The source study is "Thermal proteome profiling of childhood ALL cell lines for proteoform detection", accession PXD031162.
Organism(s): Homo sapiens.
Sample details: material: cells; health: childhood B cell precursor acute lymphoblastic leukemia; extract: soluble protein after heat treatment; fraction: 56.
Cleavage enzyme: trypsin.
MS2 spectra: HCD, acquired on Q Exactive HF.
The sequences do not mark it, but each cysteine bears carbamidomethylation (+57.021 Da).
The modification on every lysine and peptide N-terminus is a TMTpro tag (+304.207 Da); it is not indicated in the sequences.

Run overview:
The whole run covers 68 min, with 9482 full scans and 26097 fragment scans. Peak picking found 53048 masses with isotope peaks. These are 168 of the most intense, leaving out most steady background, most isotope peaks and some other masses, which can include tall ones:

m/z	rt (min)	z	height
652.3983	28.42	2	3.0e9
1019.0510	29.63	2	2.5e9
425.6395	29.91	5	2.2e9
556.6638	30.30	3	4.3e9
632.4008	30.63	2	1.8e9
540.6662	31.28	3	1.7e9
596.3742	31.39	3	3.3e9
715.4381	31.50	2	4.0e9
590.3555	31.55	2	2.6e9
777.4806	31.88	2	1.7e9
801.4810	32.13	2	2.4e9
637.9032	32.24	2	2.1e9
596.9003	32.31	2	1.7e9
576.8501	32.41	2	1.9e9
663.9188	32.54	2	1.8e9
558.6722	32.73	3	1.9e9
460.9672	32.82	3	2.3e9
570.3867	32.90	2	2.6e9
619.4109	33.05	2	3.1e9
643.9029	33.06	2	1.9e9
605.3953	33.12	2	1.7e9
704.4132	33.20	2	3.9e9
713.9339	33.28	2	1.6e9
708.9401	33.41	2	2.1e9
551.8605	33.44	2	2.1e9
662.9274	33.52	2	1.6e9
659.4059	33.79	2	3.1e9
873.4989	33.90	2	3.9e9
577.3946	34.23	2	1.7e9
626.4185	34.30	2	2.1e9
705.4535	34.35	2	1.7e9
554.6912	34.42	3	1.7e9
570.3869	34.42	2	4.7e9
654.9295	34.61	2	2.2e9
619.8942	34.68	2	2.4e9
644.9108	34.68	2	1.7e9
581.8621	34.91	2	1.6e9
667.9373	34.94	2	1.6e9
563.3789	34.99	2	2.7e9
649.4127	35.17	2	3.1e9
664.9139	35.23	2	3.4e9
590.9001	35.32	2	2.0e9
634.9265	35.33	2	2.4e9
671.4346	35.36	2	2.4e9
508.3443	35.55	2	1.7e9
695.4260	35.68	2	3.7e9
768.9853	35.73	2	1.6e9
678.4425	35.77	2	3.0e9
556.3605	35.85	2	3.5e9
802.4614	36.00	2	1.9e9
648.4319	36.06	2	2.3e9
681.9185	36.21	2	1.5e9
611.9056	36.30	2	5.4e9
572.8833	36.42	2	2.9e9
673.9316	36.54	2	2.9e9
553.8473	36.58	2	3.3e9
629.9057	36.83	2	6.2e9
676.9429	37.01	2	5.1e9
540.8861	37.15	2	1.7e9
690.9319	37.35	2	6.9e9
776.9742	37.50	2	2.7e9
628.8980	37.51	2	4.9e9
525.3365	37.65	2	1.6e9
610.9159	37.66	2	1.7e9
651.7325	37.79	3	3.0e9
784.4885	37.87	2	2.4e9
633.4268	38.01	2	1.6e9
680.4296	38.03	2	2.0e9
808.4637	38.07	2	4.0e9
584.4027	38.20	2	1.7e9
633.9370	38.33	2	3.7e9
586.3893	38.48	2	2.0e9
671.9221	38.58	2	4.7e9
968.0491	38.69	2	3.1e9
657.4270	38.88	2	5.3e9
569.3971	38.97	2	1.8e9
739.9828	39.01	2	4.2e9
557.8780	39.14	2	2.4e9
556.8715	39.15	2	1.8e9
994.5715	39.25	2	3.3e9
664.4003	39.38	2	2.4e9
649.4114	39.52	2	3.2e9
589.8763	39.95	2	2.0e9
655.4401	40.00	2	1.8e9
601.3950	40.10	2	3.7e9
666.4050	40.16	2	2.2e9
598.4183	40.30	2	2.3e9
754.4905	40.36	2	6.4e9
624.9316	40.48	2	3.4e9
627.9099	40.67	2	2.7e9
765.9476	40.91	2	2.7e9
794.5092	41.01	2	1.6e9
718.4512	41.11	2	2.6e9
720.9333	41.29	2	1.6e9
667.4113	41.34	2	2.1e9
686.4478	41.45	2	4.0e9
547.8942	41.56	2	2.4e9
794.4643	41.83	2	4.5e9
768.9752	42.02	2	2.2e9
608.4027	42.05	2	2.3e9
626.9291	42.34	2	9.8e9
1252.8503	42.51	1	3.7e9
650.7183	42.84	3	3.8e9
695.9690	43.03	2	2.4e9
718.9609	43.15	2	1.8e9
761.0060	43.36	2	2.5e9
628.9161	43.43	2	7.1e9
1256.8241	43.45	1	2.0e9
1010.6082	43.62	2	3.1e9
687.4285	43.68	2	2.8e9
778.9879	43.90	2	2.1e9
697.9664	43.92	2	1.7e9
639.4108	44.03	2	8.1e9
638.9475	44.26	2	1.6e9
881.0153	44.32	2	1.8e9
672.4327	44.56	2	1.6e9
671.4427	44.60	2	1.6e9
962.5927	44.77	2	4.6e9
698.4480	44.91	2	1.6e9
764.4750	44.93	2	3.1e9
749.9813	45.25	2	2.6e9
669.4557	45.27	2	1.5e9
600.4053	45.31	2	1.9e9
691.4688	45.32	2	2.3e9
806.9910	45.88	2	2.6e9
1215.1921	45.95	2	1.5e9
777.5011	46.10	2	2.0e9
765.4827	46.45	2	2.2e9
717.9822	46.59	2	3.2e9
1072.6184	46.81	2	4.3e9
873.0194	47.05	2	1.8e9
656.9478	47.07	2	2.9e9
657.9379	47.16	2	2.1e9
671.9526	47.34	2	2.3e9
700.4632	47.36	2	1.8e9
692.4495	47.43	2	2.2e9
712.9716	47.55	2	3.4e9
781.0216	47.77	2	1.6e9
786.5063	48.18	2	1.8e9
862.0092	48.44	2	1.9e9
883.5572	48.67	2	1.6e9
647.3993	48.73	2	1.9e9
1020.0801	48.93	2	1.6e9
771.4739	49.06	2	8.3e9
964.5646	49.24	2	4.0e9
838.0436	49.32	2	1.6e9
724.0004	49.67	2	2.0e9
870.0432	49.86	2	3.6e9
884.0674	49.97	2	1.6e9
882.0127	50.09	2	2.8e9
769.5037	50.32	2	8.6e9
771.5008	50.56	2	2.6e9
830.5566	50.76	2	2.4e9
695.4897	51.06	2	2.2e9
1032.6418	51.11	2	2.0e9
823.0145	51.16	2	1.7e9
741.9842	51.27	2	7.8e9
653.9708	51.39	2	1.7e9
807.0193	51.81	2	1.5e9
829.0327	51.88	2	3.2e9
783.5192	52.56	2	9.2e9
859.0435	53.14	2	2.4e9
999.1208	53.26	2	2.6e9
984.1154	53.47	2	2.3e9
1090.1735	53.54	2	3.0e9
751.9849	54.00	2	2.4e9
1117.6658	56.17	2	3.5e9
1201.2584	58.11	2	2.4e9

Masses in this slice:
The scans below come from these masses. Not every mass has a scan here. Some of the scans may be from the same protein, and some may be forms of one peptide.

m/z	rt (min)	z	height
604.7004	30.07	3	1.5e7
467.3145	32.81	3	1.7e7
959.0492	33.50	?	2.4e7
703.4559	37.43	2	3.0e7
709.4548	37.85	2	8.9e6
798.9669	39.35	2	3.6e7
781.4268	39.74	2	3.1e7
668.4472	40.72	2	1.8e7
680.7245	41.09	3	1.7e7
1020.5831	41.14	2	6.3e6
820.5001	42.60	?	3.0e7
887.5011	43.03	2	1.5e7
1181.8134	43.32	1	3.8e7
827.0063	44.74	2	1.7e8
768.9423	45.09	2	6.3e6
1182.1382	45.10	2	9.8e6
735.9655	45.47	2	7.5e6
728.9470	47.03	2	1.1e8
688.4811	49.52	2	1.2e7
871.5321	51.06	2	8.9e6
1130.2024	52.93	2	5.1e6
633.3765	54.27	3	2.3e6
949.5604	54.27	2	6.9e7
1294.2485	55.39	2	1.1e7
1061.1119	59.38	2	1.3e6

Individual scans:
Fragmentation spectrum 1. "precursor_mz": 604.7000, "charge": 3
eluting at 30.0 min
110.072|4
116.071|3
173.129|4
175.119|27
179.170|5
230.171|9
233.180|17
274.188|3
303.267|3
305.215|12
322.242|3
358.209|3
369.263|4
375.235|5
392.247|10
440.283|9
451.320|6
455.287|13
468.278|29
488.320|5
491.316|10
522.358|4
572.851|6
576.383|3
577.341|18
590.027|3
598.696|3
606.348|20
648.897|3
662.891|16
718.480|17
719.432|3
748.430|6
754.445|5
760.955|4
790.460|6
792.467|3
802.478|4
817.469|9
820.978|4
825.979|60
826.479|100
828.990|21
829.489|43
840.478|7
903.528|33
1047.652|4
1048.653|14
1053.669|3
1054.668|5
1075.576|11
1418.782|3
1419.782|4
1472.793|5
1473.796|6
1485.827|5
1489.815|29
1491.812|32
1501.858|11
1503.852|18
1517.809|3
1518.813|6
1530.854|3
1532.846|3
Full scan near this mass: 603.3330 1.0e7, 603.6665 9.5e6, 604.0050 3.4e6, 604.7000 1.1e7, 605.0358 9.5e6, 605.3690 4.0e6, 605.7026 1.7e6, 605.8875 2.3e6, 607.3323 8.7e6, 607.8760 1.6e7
Rank 1: KGDTSNIITVR
Match confidence: 99%
Fragment ions: y1 175.119; y2 274.188; tag ion 305.215; y3-NH3 358.209; b1++ 369.263; y3 375.235; b3++ 455.287; y4 488.320; prec-H2O+++ 598.696; b6++ 606.348; b7++ 662.891; b8++ 719.432; b9-H2O++ 760.955; y7 802.478; y8 903.528; y10 1075.576

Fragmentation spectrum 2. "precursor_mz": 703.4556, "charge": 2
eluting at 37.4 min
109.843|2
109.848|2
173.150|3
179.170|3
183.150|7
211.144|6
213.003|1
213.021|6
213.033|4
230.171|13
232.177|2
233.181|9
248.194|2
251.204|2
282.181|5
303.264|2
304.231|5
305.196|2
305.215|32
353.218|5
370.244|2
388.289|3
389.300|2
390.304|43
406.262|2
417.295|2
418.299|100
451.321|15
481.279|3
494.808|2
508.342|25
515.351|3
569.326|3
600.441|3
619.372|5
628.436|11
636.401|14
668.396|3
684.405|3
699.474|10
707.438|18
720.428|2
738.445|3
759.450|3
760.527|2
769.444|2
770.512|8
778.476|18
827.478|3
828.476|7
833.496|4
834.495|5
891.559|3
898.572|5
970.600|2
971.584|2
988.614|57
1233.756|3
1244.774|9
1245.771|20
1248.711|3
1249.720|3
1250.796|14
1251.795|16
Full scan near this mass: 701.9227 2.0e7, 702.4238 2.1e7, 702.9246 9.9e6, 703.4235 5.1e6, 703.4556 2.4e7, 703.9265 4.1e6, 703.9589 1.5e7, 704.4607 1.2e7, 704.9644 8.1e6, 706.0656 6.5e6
Rank 1: LPLAAQGK
Match confidence: 99%
Fragment ions: int. PL-CO 183.150; int. PL 211.144; int. PLA 282.181; tag ion 305.215; int. PLAA 353.218; a1 390.304; b1 418.299; y1 451.321; int. PLAAQ 481.279; y7++ 494.808; y2 508.342; b2 515.351; a3 600.441; y3-NH3 619.372; b3 628.436; y3 636.401; b4 699.474; y4 707.438; b5 770.512; y5 778.476; y6 891.559; b6 898.572; y7-NH3 971.584; y7 988.614

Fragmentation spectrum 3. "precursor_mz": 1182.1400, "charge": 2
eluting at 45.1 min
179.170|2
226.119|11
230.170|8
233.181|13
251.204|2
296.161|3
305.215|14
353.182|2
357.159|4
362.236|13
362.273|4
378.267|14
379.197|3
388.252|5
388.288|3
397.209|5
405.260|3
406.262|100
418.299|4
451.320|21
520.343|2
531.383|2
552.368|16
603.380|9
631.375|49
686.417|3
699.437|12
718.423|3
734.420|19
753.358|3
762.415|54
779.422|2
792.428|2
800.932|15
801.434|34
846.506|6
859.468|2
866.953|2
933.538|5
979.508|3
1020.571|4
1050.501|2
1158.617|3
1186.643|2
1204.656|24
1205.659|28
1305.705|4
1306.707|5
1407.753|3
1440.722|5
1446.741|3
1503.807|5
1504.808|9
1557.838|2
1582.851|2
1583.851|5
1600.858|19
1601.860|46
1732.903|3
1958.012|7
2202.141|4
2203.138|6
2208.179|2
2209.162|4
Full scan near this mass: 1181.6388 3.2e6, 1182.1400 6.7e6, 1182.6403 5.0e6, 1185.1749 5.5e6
Rank 1: TPQMPPTTPSSSFFTK as its M+1 isotope
Match confidence: 99%
Fragment ions: int. PQ 226.119; int. PPT 296.161; tag ion 305.215; int. PQM 357.159; a1 378.267; int. PPTT 397.209; b1 406.262; y1 451.320; y2 552.368; a3 603.380; b3 631.375; y3 699.437; a4 734.420; b4 762.415; y12++ 800.932; y12++ iso1 801.434; y4 846.506; b5 859.468; y5 933.538; y6 1020.571; b8 1158.617; y8-H2O 1186.643; y8 1204.656; y8 iso1 1205.659; y9 1305.705; y9 iso1 1306.707; y11 1503.807; y11 iso1 1504.808; y12-H2O 1582.851; y12-H2O iso1 1583.851; y12 1600.858; y12 iso1 1601.860

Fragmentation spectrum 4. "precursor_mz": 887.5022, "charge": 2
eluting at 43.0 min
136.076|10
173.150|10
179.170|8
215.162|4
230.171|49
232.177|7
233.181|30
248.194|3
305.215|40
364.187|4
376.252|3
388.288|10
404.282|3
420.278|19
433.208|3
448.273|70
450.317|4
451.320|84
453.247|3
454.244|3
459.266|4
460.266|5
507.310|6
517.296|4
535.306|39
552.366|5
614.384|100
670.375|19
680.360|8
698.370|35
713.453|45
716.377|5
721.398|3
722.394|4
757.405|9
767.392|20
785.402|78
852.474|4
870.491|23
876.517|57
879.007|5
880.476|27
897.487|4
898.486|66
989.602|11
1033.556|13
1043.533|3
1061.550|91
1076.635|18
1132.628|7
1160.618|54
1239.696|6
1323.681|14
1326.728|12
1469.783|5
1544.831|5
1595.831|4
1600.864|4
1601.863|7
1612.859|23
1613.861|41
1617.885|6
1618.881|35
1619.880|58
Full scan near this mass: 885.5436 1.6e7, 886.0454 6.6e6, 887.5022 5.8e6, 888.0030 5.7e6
Rank 1: E(me)SYSIYVYK
Match confidence: 90%
Fragment ions: immonium Y 136.076; tag ion 305.215; int. YSI 364.187; a1 420.278; b1 448.273; y1 451.320; a2 507.310; b2-H2O 517.296; b2 535.306; y2 614.384; a3 670.375; b3-H2O 680.360; b3 698.370; y3 713.453; a4 757.405; b4-H2O 767.392; b4 785.402; a5 870.491; y4 876.517; b5-H2O 880.476; b5 898.486; y5 989.602; a6 1033.556; b6-H2O 1043.533; b6 1061.550; y6 1076.635; a7 1132.628; b7 1160.618; y7 1239.696; b8 1323.681; y8 1326.728

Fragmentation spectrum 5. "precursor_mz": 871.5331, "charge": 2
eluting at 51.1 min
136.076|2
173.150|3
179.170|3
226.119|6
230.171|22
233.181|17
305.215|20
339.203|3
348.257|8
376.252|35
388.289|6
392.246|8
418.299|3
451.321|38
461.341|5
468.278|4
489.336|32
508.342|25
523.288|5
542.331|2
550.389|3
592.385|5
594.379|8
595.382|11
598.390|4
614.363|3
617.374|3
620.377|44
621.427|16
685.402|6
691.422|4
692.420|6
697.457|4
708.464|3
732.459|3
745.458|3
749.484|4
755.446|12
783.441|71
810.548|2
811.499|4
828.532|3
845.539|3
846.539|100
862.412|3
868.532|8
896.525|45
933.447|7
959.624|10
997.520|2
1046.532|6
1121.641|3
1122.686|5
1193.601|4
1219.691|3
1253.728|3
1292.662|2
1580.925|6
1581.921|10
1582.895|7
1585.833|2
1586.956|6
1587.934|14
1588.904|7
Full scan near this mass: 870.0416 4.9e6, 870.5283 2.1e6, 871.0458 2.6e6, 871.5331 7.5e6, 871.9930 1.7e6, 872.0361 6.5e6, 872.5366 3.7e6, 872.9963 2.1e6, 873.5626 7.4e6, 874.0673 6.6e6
Rank 1: ALMYIPQLGK
Match confidence: 99%
Fragment ions: immonium Y 136.076; int. PQ 226.119; tag ion 305.215; int. IPQ 339.203; a1 348.257; b1 376.252; y1 451.321; a2 461.341; b2 489.336; y2 508.342; a3 592.385; b3 620.377; y3 621.427; y4-NH3 732.459; y4 749.484; a4 755.446; b4 783.441; y5 846.539; a5 868.532; b5 896.525; y6 959.624; b7 1121.641; y7 1122.686; y8 1253.728
Another precursor seems to contribute: YSCFALFVK (2+), giving y2 550.389; y3 697.457; y4 810.548; b4 862.412; b5 933.447; b6 1046.532; b7 1193.601; b8 1292.662

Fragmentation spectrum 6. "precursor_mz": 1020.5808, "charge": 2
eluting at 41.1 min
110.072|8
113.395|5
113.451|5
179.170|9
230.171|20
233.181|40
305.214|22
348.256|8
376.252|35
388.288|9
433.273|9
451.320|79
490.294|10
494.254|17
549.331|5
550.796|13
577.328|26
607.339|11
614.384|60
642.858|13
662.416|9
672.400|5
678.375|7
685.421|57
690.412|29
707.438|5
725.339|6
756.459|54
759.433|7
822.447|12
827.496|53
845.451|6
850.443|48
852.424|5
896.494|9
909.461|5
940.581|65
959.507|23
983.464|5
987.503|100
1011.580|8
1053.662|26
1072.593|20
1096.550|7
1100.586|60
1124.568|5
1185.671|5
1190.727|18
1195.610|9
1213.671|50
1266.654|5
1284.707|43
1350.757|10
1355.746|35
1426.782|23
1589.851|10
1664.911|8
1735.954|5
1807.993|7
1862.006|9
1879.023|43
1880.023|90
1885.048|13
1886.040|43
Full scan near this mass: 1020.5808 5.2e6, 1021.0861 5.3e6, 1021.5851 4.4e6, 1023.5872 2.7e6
Rank 1: AGGSLCHILAAAYK
Match confidence: 99%
Fragment ions: immonium H 110.072; tag ion 305.214; a1 348.256; b1 376.252; b2 433.273; y1 451.320; b3 490.294; b7++ 494.254; a4 549.331; b8++ 550.796; b4 577.328; b9++ 607.339; y2 614.384; b10++ 642.858; a5 662.416; b5-H2O 672.400; b11++ 678.375; y3 685.421; b5 690.412; y4 756.459; a6 822.447; y5 827.496; b6 850.443; y6 940.581; a7 959.507; b7 987.503; prec-H2O++ 1011.580; y7 1053.662; a8 1072.593; b8 1100.586; a9 1185.671; y8 1190.727; b9 1213.671; b10 1284.707; y9 1350.757; b11 1355.746; b12 1426.782; b13 1589.851; y13 1664.911
Another precursor seems to contribute: STACQMLVCYAK (2+), giving y4 845.451; b5 852.424; b6 983.464; b7 1096.550; b8 1195.610

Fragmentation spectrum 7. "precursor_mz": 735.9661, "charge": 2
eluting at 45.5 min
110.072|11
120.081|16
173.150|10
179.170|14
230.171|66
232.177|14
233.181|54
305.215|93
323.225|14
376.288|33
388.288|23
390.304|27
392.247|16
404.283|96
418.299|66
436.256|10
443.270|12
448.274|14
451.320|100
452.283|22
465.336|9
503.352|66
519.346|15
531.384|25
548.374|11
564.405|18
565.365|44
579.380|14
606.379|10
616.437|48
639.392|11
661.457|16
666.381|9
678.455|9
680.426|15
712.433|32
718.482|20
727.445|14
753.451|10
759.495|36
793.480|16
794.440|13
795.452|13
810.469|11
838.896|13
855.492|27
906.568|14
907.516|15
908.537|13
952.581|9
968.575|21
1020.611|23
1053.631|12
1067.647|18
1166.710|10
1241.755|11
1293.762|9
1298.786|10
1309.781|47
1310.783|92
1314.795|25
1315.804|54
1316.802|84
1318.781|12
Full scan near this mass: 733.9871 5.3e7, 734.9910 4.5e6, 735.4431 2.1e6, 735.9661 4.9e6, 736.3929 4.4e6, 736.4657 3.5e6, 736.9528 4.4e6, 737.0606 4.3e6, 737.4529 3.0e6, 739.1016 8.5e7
Rank 1: LTSFGPLK
Match confidence: 99%
Fragment ions: immonium F 120.081; tag ion 305.215; a1 390.304; b1 418.299; y1 451.320; b2 519.346; y2 564.405; b3 606.379; y3 661.457; y4 718.482; prec-NH3++ 727.445; b4 753.451; b5 810.469; b6 907.516; y6 952.581; b7 1020.611; y7 1053.631

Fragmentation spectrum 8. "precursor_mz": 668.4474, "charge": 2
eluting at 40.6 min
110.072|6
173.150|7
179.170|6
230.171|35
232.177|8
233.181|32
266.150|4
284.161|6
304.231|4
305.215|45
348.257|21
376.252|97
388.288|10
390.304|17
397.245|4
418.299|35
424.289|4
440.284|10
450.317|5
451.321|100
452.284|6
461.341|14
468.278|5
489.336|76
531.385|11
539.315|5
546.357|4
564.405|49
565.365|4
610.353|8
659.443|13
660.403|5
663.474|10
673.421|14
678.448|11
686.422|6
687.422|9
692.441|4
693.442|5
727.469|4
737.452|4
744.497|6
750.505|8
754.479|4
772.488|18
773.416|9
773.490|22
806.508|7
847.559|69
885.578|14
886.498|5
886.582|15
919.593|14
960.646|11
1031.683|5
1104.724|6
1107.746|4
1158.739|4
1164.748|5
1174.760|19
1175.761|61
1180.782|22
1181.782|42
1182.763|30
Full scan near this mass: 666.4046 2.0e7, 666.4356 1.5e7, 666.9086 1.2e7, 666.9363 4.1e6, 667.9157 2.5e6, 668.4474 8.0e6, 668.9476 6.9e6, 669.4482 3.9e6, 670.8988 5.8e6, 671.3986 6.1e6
Rank 1: ALPSVIK
Match confidence: 99%
Fragment ions: int. PSV-H2O 266.150; int. PSV 284.161; tag ion 305.215; a1 348.257; b1 376.252; int. LPSV 397.245; y1 451.321; a2 461.341; b2 489.336; y2 564.405; prec-H2O++ 659.443; y3 663.474; b4 673.421; a5 744.497; y4 750.505; b5-H2O 754.479; b5 772.488; y5 847.559; b6 885.578; b6 iso1 886.582; y6 960.646

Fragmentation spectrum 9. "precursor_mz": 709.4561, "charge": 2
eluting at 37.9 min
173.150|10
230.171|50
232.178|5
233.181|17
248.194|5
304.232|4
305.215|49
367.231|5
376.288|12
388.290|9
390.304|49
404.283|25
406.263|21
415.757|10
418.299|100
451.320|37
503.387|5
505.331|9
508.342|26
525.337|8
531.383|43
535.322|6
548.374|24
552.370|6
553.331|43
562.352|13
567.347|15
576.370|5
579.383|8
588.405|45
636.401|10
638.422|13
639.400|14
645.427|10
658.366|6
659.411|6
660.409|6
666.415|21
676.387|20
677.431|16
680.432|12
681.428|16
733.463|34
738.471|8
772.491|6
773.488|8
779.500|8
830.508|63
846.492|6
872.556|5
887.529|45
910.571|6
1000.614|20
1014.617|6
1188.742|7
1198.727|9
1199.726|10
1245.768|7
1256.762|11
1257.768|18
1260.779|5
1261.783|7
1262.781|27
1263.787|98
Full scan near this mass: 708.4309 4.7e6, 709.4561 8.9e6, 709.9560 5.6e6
Rank 1: LLGPPGAGK
Match confidence: 99%
Fragment ions: tag ion 305.215; y5++ 367.231; a1 390.304; y6++ 415.757; b1 418.299; y1 451.320; a2 503.387; y2 508.342; b2 531.383; y3-NH3 562.352; y3 579.383; b3 588.405; y4 636.401; y6 830.508; y7 887.529; b7 910.571; y8 1000.614

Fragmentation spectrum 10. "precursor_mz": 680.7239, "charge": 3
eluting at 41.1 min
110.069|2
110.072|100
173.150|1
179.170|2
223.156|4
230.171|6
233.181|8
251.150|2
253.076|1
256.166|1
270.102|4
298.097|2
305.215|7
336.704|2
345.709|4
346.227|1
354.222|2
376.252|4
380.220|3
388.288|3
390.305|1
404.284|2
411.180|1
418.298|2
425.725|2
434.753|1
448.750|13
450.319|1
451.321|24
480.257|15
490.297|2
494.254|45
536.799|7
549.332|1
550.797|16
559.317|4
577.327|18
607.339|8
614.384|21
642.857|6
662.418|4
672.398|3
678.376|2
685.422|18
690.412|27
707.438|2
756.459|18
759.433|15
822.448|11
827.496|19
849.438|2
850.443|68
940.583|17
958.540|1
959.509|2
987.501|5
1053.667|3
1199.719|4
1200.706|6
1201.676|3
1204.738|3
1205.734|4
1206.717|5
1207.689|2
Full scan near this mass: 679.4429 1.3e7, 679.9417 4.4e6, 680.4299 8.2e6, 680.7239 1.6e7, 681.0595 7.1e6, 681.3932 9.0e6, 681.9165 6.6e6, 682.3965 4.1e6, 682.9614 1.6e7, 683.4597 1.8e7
Same neutral mass as scan 6, at another charge and at about the same time. Shared peaks include scan 6's b11++, y1, y2, y3, y4, y5, y6 and y7.
Rank 1: AGGSLCHILAAAYK
Match confidence: 99%
Fragment ions: immonium H 110.072; int. HI-CO 223.156; int. HI 251.150; int. LAA 256.166; int. CH-CO 270.102; int. CH 298.097; tag ion 305.215; b1 376.252; int. LCH 411.180; y1 451.321; b3 490.297; b7++ 494.254; a4 549.332; b8++ 550.797; b4-H2O 559.317; b4 577.327; b9++ 607.339; y2 614.384; b10++ 642.857; a5 662.418; b5-H2O 672.398; b11++ 678.376; y3 685.422; b5 690.412; y4 756.459; a6 822.448; y5 827.496; b6 850.443; y6 940.583; a7 959.509; b7 987.501; y7 1053.667

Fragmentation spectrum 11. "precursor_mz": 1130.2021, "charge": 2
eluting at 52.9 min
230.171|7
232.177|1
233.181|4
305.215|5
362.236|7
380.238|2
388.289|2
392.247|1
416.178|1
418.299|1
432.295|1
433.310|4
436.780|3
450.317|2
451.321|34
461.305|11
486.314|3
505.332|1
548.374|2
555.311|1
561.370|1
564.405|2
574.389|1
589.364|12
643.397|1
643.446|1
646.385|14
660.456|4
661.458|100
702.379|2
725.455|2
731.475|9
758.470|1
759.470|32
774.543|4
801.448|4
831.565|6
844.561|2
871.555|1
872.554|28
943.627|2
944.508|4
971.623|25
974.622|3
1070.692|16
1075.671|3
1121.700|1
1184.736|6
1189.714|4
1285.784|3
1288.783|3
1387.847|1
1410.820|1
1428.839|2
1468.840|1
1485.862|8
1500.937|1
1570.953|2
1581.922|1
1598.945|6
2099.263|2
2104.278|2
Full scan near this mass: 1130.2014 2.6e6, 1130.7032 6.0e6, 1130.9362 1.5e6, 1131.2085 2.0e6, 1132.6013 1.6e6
Rank 1: GVQGIIVVNTE(me)GIPIK
Match confidence: 90%
Fragment ions: tag ion 305.215; b1 362.236; int. NTE(me)G 416.178; a2 433.310; y1 451.321; b2 461.305; a3 561.370; y2 564.405; b3 589.364; y3-H2O 643.446; b4 646.385; y3 661.458; a5 731.475; b5 759.470; y4 774.543; y5 831.565; a6 844.561; b6 872.554; a7 943.627; b7 971.623; y6 974.622; b8 1070.692; y7 1075.671; b9 1184.736; y8 1189.714; b10 1285.784; y9 1288.783; y10 1387.847; b11-H2O 1410.820; b11 1428.839; b12-NH3 1468.840; b12 1485.862; y11 1500.937; a13 1570.953; b13-NH3 1581.922; b13 1598.945

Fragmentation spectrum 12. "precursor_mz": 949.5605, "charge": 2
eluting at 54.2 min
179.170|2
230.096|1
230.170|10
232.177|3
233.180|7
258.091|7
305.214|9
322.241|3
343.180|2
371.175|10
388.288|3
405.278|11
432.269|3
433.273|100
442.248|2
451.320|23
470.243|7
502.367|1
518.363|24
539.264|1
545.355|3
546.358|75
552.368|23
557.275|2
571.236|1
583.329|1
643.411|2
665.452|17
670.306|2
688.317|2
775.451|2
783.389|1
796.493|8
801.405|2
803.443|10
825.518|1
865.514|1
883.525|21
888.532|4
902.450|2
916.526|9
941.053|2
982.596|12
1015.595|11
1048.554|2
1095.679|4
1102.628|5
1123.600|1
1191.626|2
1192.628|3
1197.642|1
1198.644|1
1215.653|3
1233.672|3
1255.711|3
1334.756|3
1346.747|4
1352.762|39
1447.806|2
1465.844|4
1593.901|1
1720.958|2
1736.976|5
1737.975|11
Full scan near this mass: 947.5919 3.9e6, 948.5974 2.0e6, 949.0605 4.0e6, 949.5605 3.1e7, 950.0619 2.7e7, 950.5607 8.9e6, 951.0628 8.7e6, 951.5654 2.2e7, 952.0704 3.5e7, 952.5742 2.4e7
Rank 1: QIPCIVSMLTK
Match confidence: 99%
Fragment ions: int. PC-CO 230.096; int. PC 258.091; tag ion 305.214; int. IPC 371.175; a1 405.278; b1 433.273; y1 451.320; int. PCIV 470.243; a2 518.363; b2 546.358; y2 552.368; int. PCIVS 557.275; b3 643.411; y3 665.452; int. PCIVSM 688.317; a4 775.451; y4 796.493; b4 803.443; y5-H2O 865.514; y5 883.525; a5 888.532; b5 916.526; prec-NH3++ 941.053; y6 982.596; b6 1015.595; y7 1095.679; b7 1102.628; b8-H2O 1215.653; b8 1233.672; y8 1255.711; y9-H2O 1334.756; b9 1346.747; y9 1352.762; b10 1447.806; y10 1465.844

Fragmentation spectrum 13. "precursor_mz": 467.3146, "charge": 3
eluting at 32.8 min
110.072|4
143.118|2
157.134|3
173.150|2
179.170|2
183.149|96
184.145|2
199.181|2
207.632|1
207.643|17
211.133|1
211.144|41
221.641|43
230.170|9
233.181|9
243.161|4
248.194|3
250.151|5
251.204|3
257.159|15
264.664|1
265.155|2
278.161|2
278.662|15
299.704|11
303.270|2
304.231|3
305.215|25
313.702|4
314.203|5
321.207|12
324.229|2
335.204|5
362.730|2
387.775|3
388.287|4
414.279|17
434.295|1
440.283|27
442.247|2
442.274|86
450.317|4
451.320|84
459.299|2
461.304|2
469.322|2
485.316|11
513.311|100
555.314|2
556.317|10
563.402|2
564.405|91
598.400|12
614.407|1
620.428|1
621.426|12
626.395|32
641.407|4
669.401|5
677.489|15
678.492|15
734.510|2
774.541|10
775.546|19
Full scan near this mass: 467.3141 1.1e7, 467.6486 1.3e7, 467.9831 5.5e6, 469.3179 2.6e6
Rank 1: HAIPIIK
Match confidence: 99%
Fragment ions: immonium H 110.072; int. IP-CO 183.149; int. IP 211.144; b1++ 221.641; b2++ 257.159; tag ion 305.215; b3++ 313.702; int. IPI 324.229; y4++ 387.775; a1 414.279; y1-NH3 434.295; b1 442.274; y1 451.320; a2 485.316; b2 513.311; y2 564.405; a3 598.400; b3 626.395; y3 677.489; y4 774.541

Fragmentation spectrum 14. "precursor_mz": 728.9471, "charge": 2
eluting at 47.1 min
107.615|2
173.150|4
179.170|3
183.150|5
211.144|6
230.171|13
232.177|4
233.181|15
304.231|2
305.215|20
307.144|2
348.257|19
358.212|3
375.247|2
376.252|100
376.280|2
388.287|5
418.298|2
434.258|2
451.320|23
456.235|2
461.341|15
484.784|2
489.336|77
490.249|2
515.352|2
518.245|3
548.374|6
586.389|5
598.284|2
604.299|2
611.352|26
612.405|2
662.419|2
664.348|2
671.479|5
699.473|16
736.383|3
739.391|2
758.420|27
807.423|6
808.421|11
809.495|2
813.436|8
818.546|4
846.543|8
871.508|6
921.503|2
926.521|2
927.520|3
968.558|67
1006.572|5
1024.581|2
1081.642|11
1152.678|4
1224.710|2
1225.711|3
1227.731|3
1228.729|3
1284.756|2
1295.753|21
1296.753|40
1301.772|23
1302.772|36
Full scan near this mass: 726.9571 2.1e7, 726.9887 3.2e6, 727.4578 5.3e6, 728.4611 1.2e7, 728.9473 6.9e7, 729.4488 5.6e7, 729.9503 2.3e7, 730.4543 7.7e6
Rank 1: ALPLFCK
Match confidence: 99%
Fragment ions: int. LP-CO 183.150; int. LP 211.144; tag ion 305.215; a1 348.257; int. PLF 358.212; b1 376.252; y1 451.320; a2 461.341; y5++ 484.784; b2 489.336; int. PLFC 518.245; b3 586.389; y2 611.352; a4 671.479; b4 699.473; y3 758.420; a5 818.546; b5 846.543; y4 871.508; y5 968.558; b6 1006.572; y6 1081.642

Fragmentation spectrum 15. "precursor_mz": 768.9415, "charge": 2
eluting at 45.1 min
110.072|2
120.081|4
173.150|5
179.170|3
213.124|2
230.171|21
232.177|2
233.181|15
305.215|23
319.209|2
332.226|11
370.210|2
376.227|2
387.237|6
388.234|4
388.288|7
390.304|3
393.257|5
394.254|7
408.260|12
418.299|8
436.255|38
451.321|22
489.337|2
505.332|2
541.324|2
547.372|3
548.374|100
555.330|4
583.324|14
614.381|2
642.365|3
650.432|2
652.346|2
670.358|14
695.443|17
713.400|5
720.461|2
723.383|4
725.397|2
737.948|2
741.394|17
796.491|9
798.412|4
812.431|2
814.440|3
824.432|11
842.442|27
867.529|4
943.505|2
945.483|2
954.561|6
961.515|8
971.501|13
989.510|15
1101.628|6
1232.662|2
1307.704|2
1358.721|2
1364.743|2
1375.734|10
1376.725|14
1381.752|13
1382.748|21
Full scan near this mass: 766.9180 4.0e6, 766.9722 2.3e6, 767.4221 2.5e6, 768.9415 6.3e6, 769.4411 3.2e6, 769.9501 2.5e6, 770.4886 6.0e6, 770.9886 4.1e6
Rank 1: MFSATFPK
Match confidence: 99%
Fragment ions: immonium F 120.081; tag ion 305.215; a1 408.260; b1 436.255; y1 451.321; y2 548.374; a2 555.330; b2 583.324; a3 642.365; b3-H2O 652.346; b3 670.358; y3 695.443; a4 713.400; b4-H2O 723.383; b4 741.394; y4 796.491; b5-H2O 824.432; b5 842.442; y5 867.529; y6 954.561; a6 961.515; b6-H2O 971.501; b6 989.510; y7 1101.628

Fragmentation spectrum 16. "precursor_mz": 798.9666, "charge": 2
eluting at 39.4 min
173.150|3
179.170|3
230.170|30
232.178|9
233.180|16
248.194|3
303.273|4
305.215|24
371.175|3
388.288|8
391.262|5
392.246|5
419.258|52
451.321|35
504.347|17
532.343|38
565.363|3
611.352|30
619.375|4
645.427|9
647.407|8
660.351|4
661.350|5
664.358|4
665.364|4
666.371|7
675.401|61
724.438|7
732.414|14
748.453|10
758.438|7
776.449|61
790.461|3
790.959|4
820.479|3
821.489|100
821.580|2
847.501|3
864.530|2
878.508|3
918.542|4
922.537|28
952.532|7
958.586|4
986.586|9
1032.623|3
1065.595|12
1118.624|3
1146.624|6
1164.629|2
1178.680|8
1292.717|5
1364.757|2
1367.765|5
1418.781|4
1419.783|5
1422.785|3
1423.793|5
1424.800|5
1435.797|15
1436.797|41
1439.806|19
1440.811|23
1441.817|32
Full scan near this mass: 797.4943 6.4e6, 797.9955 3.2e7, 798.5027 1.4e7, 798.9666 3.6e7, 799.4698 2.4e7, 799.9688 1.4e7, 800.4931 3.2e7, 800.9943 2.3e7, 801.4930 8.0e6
Rank 1: NLE(me)TPLCK
Match confidence: 90%
Fragment ions: tag ion 305.215; int. PLC 371.175; a1 391.262; b1 419.258; y1 451.321; a2 504.347; b2 532.343; y2 611.352; a3 647.407; b3 675.401; y3 724.438; a4 748.453; b4-H2O 758.438; b4 776.449; prec-NH3++ 790.461; prec-NH3++ iso1 790.959; y4 821.489; y5 922.537; a6 958.586; b6 986.586; y6 1065.595; a7 1118.624; b7 1146.624; y7 1178.680

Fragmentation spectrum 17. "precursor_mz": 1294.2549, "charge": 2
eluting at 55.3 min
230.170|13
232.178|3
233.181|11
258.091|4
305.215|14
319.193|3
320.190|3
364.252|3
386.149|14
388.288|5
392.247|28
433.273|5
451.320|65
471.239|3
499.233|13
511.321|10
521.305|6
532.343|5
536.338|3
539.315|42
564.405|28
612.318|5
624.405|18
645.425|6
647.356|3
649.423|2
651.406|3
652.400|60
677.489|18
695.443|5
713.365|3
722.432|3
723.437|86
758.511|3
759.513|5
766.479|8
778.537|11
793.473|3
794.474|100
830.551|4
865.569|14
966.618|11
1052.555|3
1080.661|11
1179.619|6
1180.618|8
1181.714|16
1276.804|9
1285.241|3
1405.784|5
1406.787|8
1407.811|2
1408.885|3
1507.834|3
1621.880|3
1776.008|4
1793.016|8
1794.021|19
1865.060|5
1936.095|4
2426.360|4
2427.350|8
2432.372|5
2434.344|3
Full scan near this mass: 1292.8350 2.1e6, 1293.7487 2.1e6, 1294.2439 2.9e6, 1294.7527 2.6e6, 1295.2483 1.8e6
Rank 1: SFIAAPCQIITNTSTLLK as its M+1 isotope
Match confidence: 98%
Fragment ions: int. PC 258.091; tag ion 305.215; a1 364.252; int. PCQ 386.149; b1 392.247; y1 451.320; int. PCQI 499.233; a2 511.321; b2-H2O 521.305; b2 539.315; y2 564.405; int. PCQII 612.318; a3 624.405; b3 652.400; y3 677.489; y10-H2O++ 695.443; int. PCQIIT 713.365; b4 723.437; a5 766.479; y4 778.537; b5 794.474; y5 865.569; y6 966.618; y7 1080.661; b8 1179.619; b8 iso1 1180.618; y8 1181.714; prec-NH3++ 1285.241; b10 1405.784; b10 iso1 1406.787; y13-NH3 1776.008; y13 1793.016; y13 iso1 1794.021

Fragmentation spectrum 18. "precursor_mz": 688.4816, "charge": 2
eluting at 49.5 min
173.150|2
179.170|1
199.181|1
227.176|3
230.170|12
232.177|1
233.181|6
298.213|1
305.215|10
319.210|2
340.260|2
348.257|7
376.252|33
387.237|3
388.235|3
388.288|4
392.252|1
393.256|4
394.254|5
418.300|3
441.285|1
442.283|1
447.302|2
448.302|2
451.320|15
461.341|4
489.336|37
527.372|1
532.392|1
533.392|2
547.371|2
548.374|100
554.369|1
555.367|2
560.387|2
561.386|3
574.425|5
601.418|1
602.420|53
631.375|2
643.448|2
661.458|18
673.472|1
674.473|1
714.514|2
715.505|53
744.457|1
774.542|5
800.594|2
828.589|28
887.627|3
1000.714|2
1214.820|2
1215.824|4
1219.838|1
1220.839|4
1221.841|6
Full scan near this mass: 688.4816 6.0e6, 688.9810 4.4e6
Rank 1: ALLIIPK
Match confidence: 99%
Fragment ions: int. LL-CO 199.181; int. LL 227.176; tag ion 305.215; int. LLI 340.260; a1 348.257; b1 376.252; y1 451.320; a2 461.341; b2 489.336; y2 548.374; a3 574.425; b3 602.420; y3-H2O 643.448; y3 661.458; b4 715.505; y4 774.542; a5 800.594; b5 828.589; y5 887.627; y6 1000.714

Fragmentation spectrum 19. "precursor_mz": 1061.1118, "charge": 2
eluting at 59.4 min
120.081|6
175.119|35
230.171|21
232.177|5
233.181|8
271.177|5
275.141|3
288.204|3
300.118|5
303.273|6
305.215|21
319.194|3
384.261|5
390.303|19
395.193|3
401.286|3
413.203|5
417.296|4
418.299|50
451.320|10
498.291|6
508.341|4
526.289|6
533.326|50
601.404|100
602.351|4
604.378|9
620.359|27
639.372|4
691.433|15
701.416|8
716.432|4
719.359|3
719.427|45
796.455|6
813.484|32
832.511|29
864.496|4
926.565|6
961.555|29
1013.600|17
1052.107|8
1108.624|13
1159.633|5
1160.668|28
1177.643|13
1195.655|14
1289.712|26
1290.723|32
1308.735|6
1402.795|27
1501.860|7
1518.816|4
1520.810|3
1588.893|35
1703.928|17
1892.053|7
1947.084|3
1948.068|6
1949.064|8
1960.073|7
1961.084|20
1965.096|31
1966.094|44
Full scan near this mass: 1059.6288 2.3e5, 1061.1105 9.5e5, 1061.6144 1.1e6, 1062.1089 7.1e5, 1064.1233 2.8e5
Rank 1: LDSVIEFSIPDSLLIR
Match confidence: 99%
Fragment ions: immonium F 120.081; y1 175.119; y2-NH3 271.177; y2 288.204; int. PDS 300.118; tag ion 305.215; y3-NH3 384.261; a1 390.303; y3 401.286; int. SIPD 413.203; b1 418.299; int. PDSLL 526.289; b2 533.326; y5 601.404; b3-H2O 602.351; b3 620.359; int. PDSLLI 639.372; a4 691.433; b4-H2O 701.416; y6 716.432; b4 719.427; y7-NH3 796.455; y7 813.484; b5 832.511; y8 926.565; b6 961.555; y9 1013.600; prec-H2O++ 1052.107; b7 1108.624; y10 1160.668; b8-H2O 1177.643; b8 1195.655; y11 1289.712; b9-H2O 1290.723; b9 1308.735; y12 1402.795; y13 1501.860; b11 1520.810; y14 1588.893; y15 1703.928

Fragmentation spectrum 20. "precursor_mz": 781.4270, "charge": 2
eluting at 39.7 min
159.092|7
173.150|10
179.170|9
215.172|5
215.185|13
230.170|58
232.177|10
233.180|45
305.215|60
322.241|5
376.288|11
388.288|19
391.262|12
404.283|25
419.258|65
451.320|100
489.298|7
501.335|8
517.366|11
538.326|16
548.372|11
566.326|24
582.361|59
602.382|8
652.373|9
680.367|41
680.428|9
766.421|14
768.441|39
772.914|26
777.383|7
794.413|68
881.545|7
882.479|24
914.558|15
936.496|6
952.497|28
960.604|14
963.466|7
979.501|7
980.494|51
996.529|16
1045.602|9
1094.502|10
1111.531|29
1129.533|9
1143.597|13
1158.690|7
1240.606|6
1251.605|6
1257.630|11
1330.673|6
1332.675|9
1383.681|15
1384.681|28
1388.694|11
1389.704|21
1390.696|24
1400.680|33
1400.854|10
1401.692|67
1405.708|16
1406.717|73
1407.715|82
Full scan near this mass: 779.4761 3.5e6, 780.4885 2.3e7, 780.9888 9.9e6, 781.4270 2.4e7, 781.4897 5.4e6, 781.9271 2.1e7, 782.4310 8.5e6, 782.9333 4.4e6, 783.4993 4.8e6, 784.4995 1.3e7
Rank 1: NFNNWMK
Match confidence: 99%
Fragment ions: immonium W 159.092; tag ion 305.215; a1 391.262; b1 419.258; y1 451.320; a2 538.326; b2 566.326; y2 582.361; a3 652.373; b3 680.367; a4 766.421; y3 768.441; prec-NH3++ 772.914; b4-NH3 777.383; b4 794.413; y4 882.479; a5 952.497; b5-NH3 963.466; y5-NH3 979.501; b5 980.494; y5 996.529; b6-NH3 1094.502; b6 1111.531; y6 1143.597

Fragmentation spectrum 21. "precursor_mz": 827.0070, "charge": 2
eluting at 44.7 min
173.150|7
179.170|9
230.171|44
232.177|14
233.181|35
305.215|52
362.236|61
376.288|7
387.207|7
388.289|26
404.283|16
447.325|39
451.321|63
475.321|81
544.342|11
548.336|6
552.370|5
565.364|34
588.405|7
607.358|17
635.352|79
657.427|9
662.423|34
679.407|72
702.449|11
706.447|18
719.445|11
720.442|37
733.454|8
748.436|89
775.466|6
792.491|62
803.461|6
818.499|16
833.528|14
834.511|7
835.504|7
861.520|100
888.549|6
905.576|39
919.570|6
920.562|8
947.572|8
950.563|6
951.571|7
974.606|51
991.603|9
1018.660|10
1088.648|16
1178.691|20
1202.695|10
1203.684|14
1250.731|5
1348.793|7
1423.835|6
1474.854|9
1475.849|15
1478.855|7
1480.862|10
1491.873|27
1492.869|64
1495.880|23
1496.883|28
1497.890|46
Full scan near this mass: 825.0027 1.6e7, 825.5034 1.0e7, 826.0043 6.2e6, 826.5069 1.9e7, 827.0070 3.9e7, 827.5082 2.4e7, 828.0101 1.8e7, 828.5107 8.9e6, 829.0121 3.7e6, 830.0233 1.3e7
Rank 1: GLCIIINNK
Match confidence: 99%
Fragment ions: tag ion 305.215; b1 362.236; int. LCI 387.207; a2 447.325; y1 451.321; b2 475.321; y2-NH3 548.336; y2 565.364; a3 607.358; b3 635.352; y3 679.407; a4 720.442; b4 748.436; y4-NH3 775.466; y4 792.491; prec-NH3++ 818.499; a5 833.528; b5 861.520; y5-NH3 888.549; y5 905.576; b6 974.606; y6 1018.660; b7 1088.648; y7 1178.691; b8 1202.695

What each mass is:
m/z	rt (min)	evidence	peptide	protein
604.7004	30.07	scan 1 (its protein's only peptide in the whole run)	KGDTSNIITVR	TARS3 (rests on one peptide)
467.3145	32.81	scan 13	HAIPIIK	DDX3X (or a close relative)
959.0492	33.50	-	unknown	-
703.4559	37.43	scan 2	LPLAAQGK	UBE3A
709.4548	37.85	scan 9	LLGPPGAGK	AK2
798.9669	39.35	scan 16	NLE(me)TPLCK	AK2
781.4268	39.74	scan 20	NFNNWMK	RNMT
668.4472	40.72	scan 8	ALPSVIK	DGLUCY
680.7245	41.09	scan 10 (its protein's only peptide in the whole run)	AGGSLCHILAAAYK	SMARCC2 (rests on one peptide)
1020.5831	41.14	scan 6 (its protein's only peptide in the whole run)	AGGSLCHILAAAYK	SMARCC2 (rests on one peptide)
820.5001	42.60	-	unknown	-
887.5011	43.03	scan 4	E(me)SYSIYVYK	H2BC26 (or a close relative)
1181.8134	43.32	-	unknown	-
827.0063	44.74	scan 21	GLCIIINNK	CASP3
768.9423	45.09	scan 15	MFSATFPK	DDX3X (or a close relative)
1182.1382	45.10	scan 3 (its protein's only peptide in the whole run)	TPQMPPTTPSSSFFTK as its M+1 isotope	IFI16 (rests on one peptide)
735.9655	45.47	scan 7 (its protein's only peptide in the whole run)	LTSFGPLK	U2AF2 (rests on one peptide)
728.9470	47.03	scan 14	ALPLFCK	UBE3A
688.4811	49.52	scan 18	ALLIIPK	CCT6A (or a close relative)
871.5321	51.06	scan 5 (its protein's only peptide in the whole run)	ALMYIPQLGK	HECTD4 (rests on one peptide)
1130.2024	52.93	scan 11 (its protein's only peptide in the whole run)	GVQGIIVVNTE(me)GIPIK	DYNLRB1 (rests on one peptide)
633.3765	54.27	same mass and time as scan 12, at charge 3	QIPCIVSMLTK	CASP3
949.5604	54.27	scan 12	QIPCIVSMLTK	CASP3
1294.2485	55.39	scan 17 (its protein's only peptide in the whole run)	SFIAAPCQIITNTSTLLK as its M+1 isotope	SGO1 (rests on one peptide)
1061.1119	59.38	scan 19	LDSVIEFSIPDSLLIR	AK2

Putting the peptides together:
- Scans 2 and 14: 2 peptides of Ubiquitin-protein ligase E3A (UBE3A, Q05086). These scans cover residues 305-311 and 316-323 of its 875 residues.
- Scans 9, 16 and 19: 3 peptides of Adenylate kinase 2, mitochondrial (AK2, P54819). These scans cover residues 20-28, 86-93 and 122-137 of its 239 residues.
- Scans 12 and 21: 2 peptides of Caspase-3 (CASP3, P42574). These scans cover residues 45-53 and 261-271 of its 277 residues.
- Scans 13 and 15: 2 peptides of ATP-dependent RNA helicase DDX3X (DDX3X, O00571). These scans cover residues 209-215 and 380-387 of its 662 residues. Each could also come from a close relative.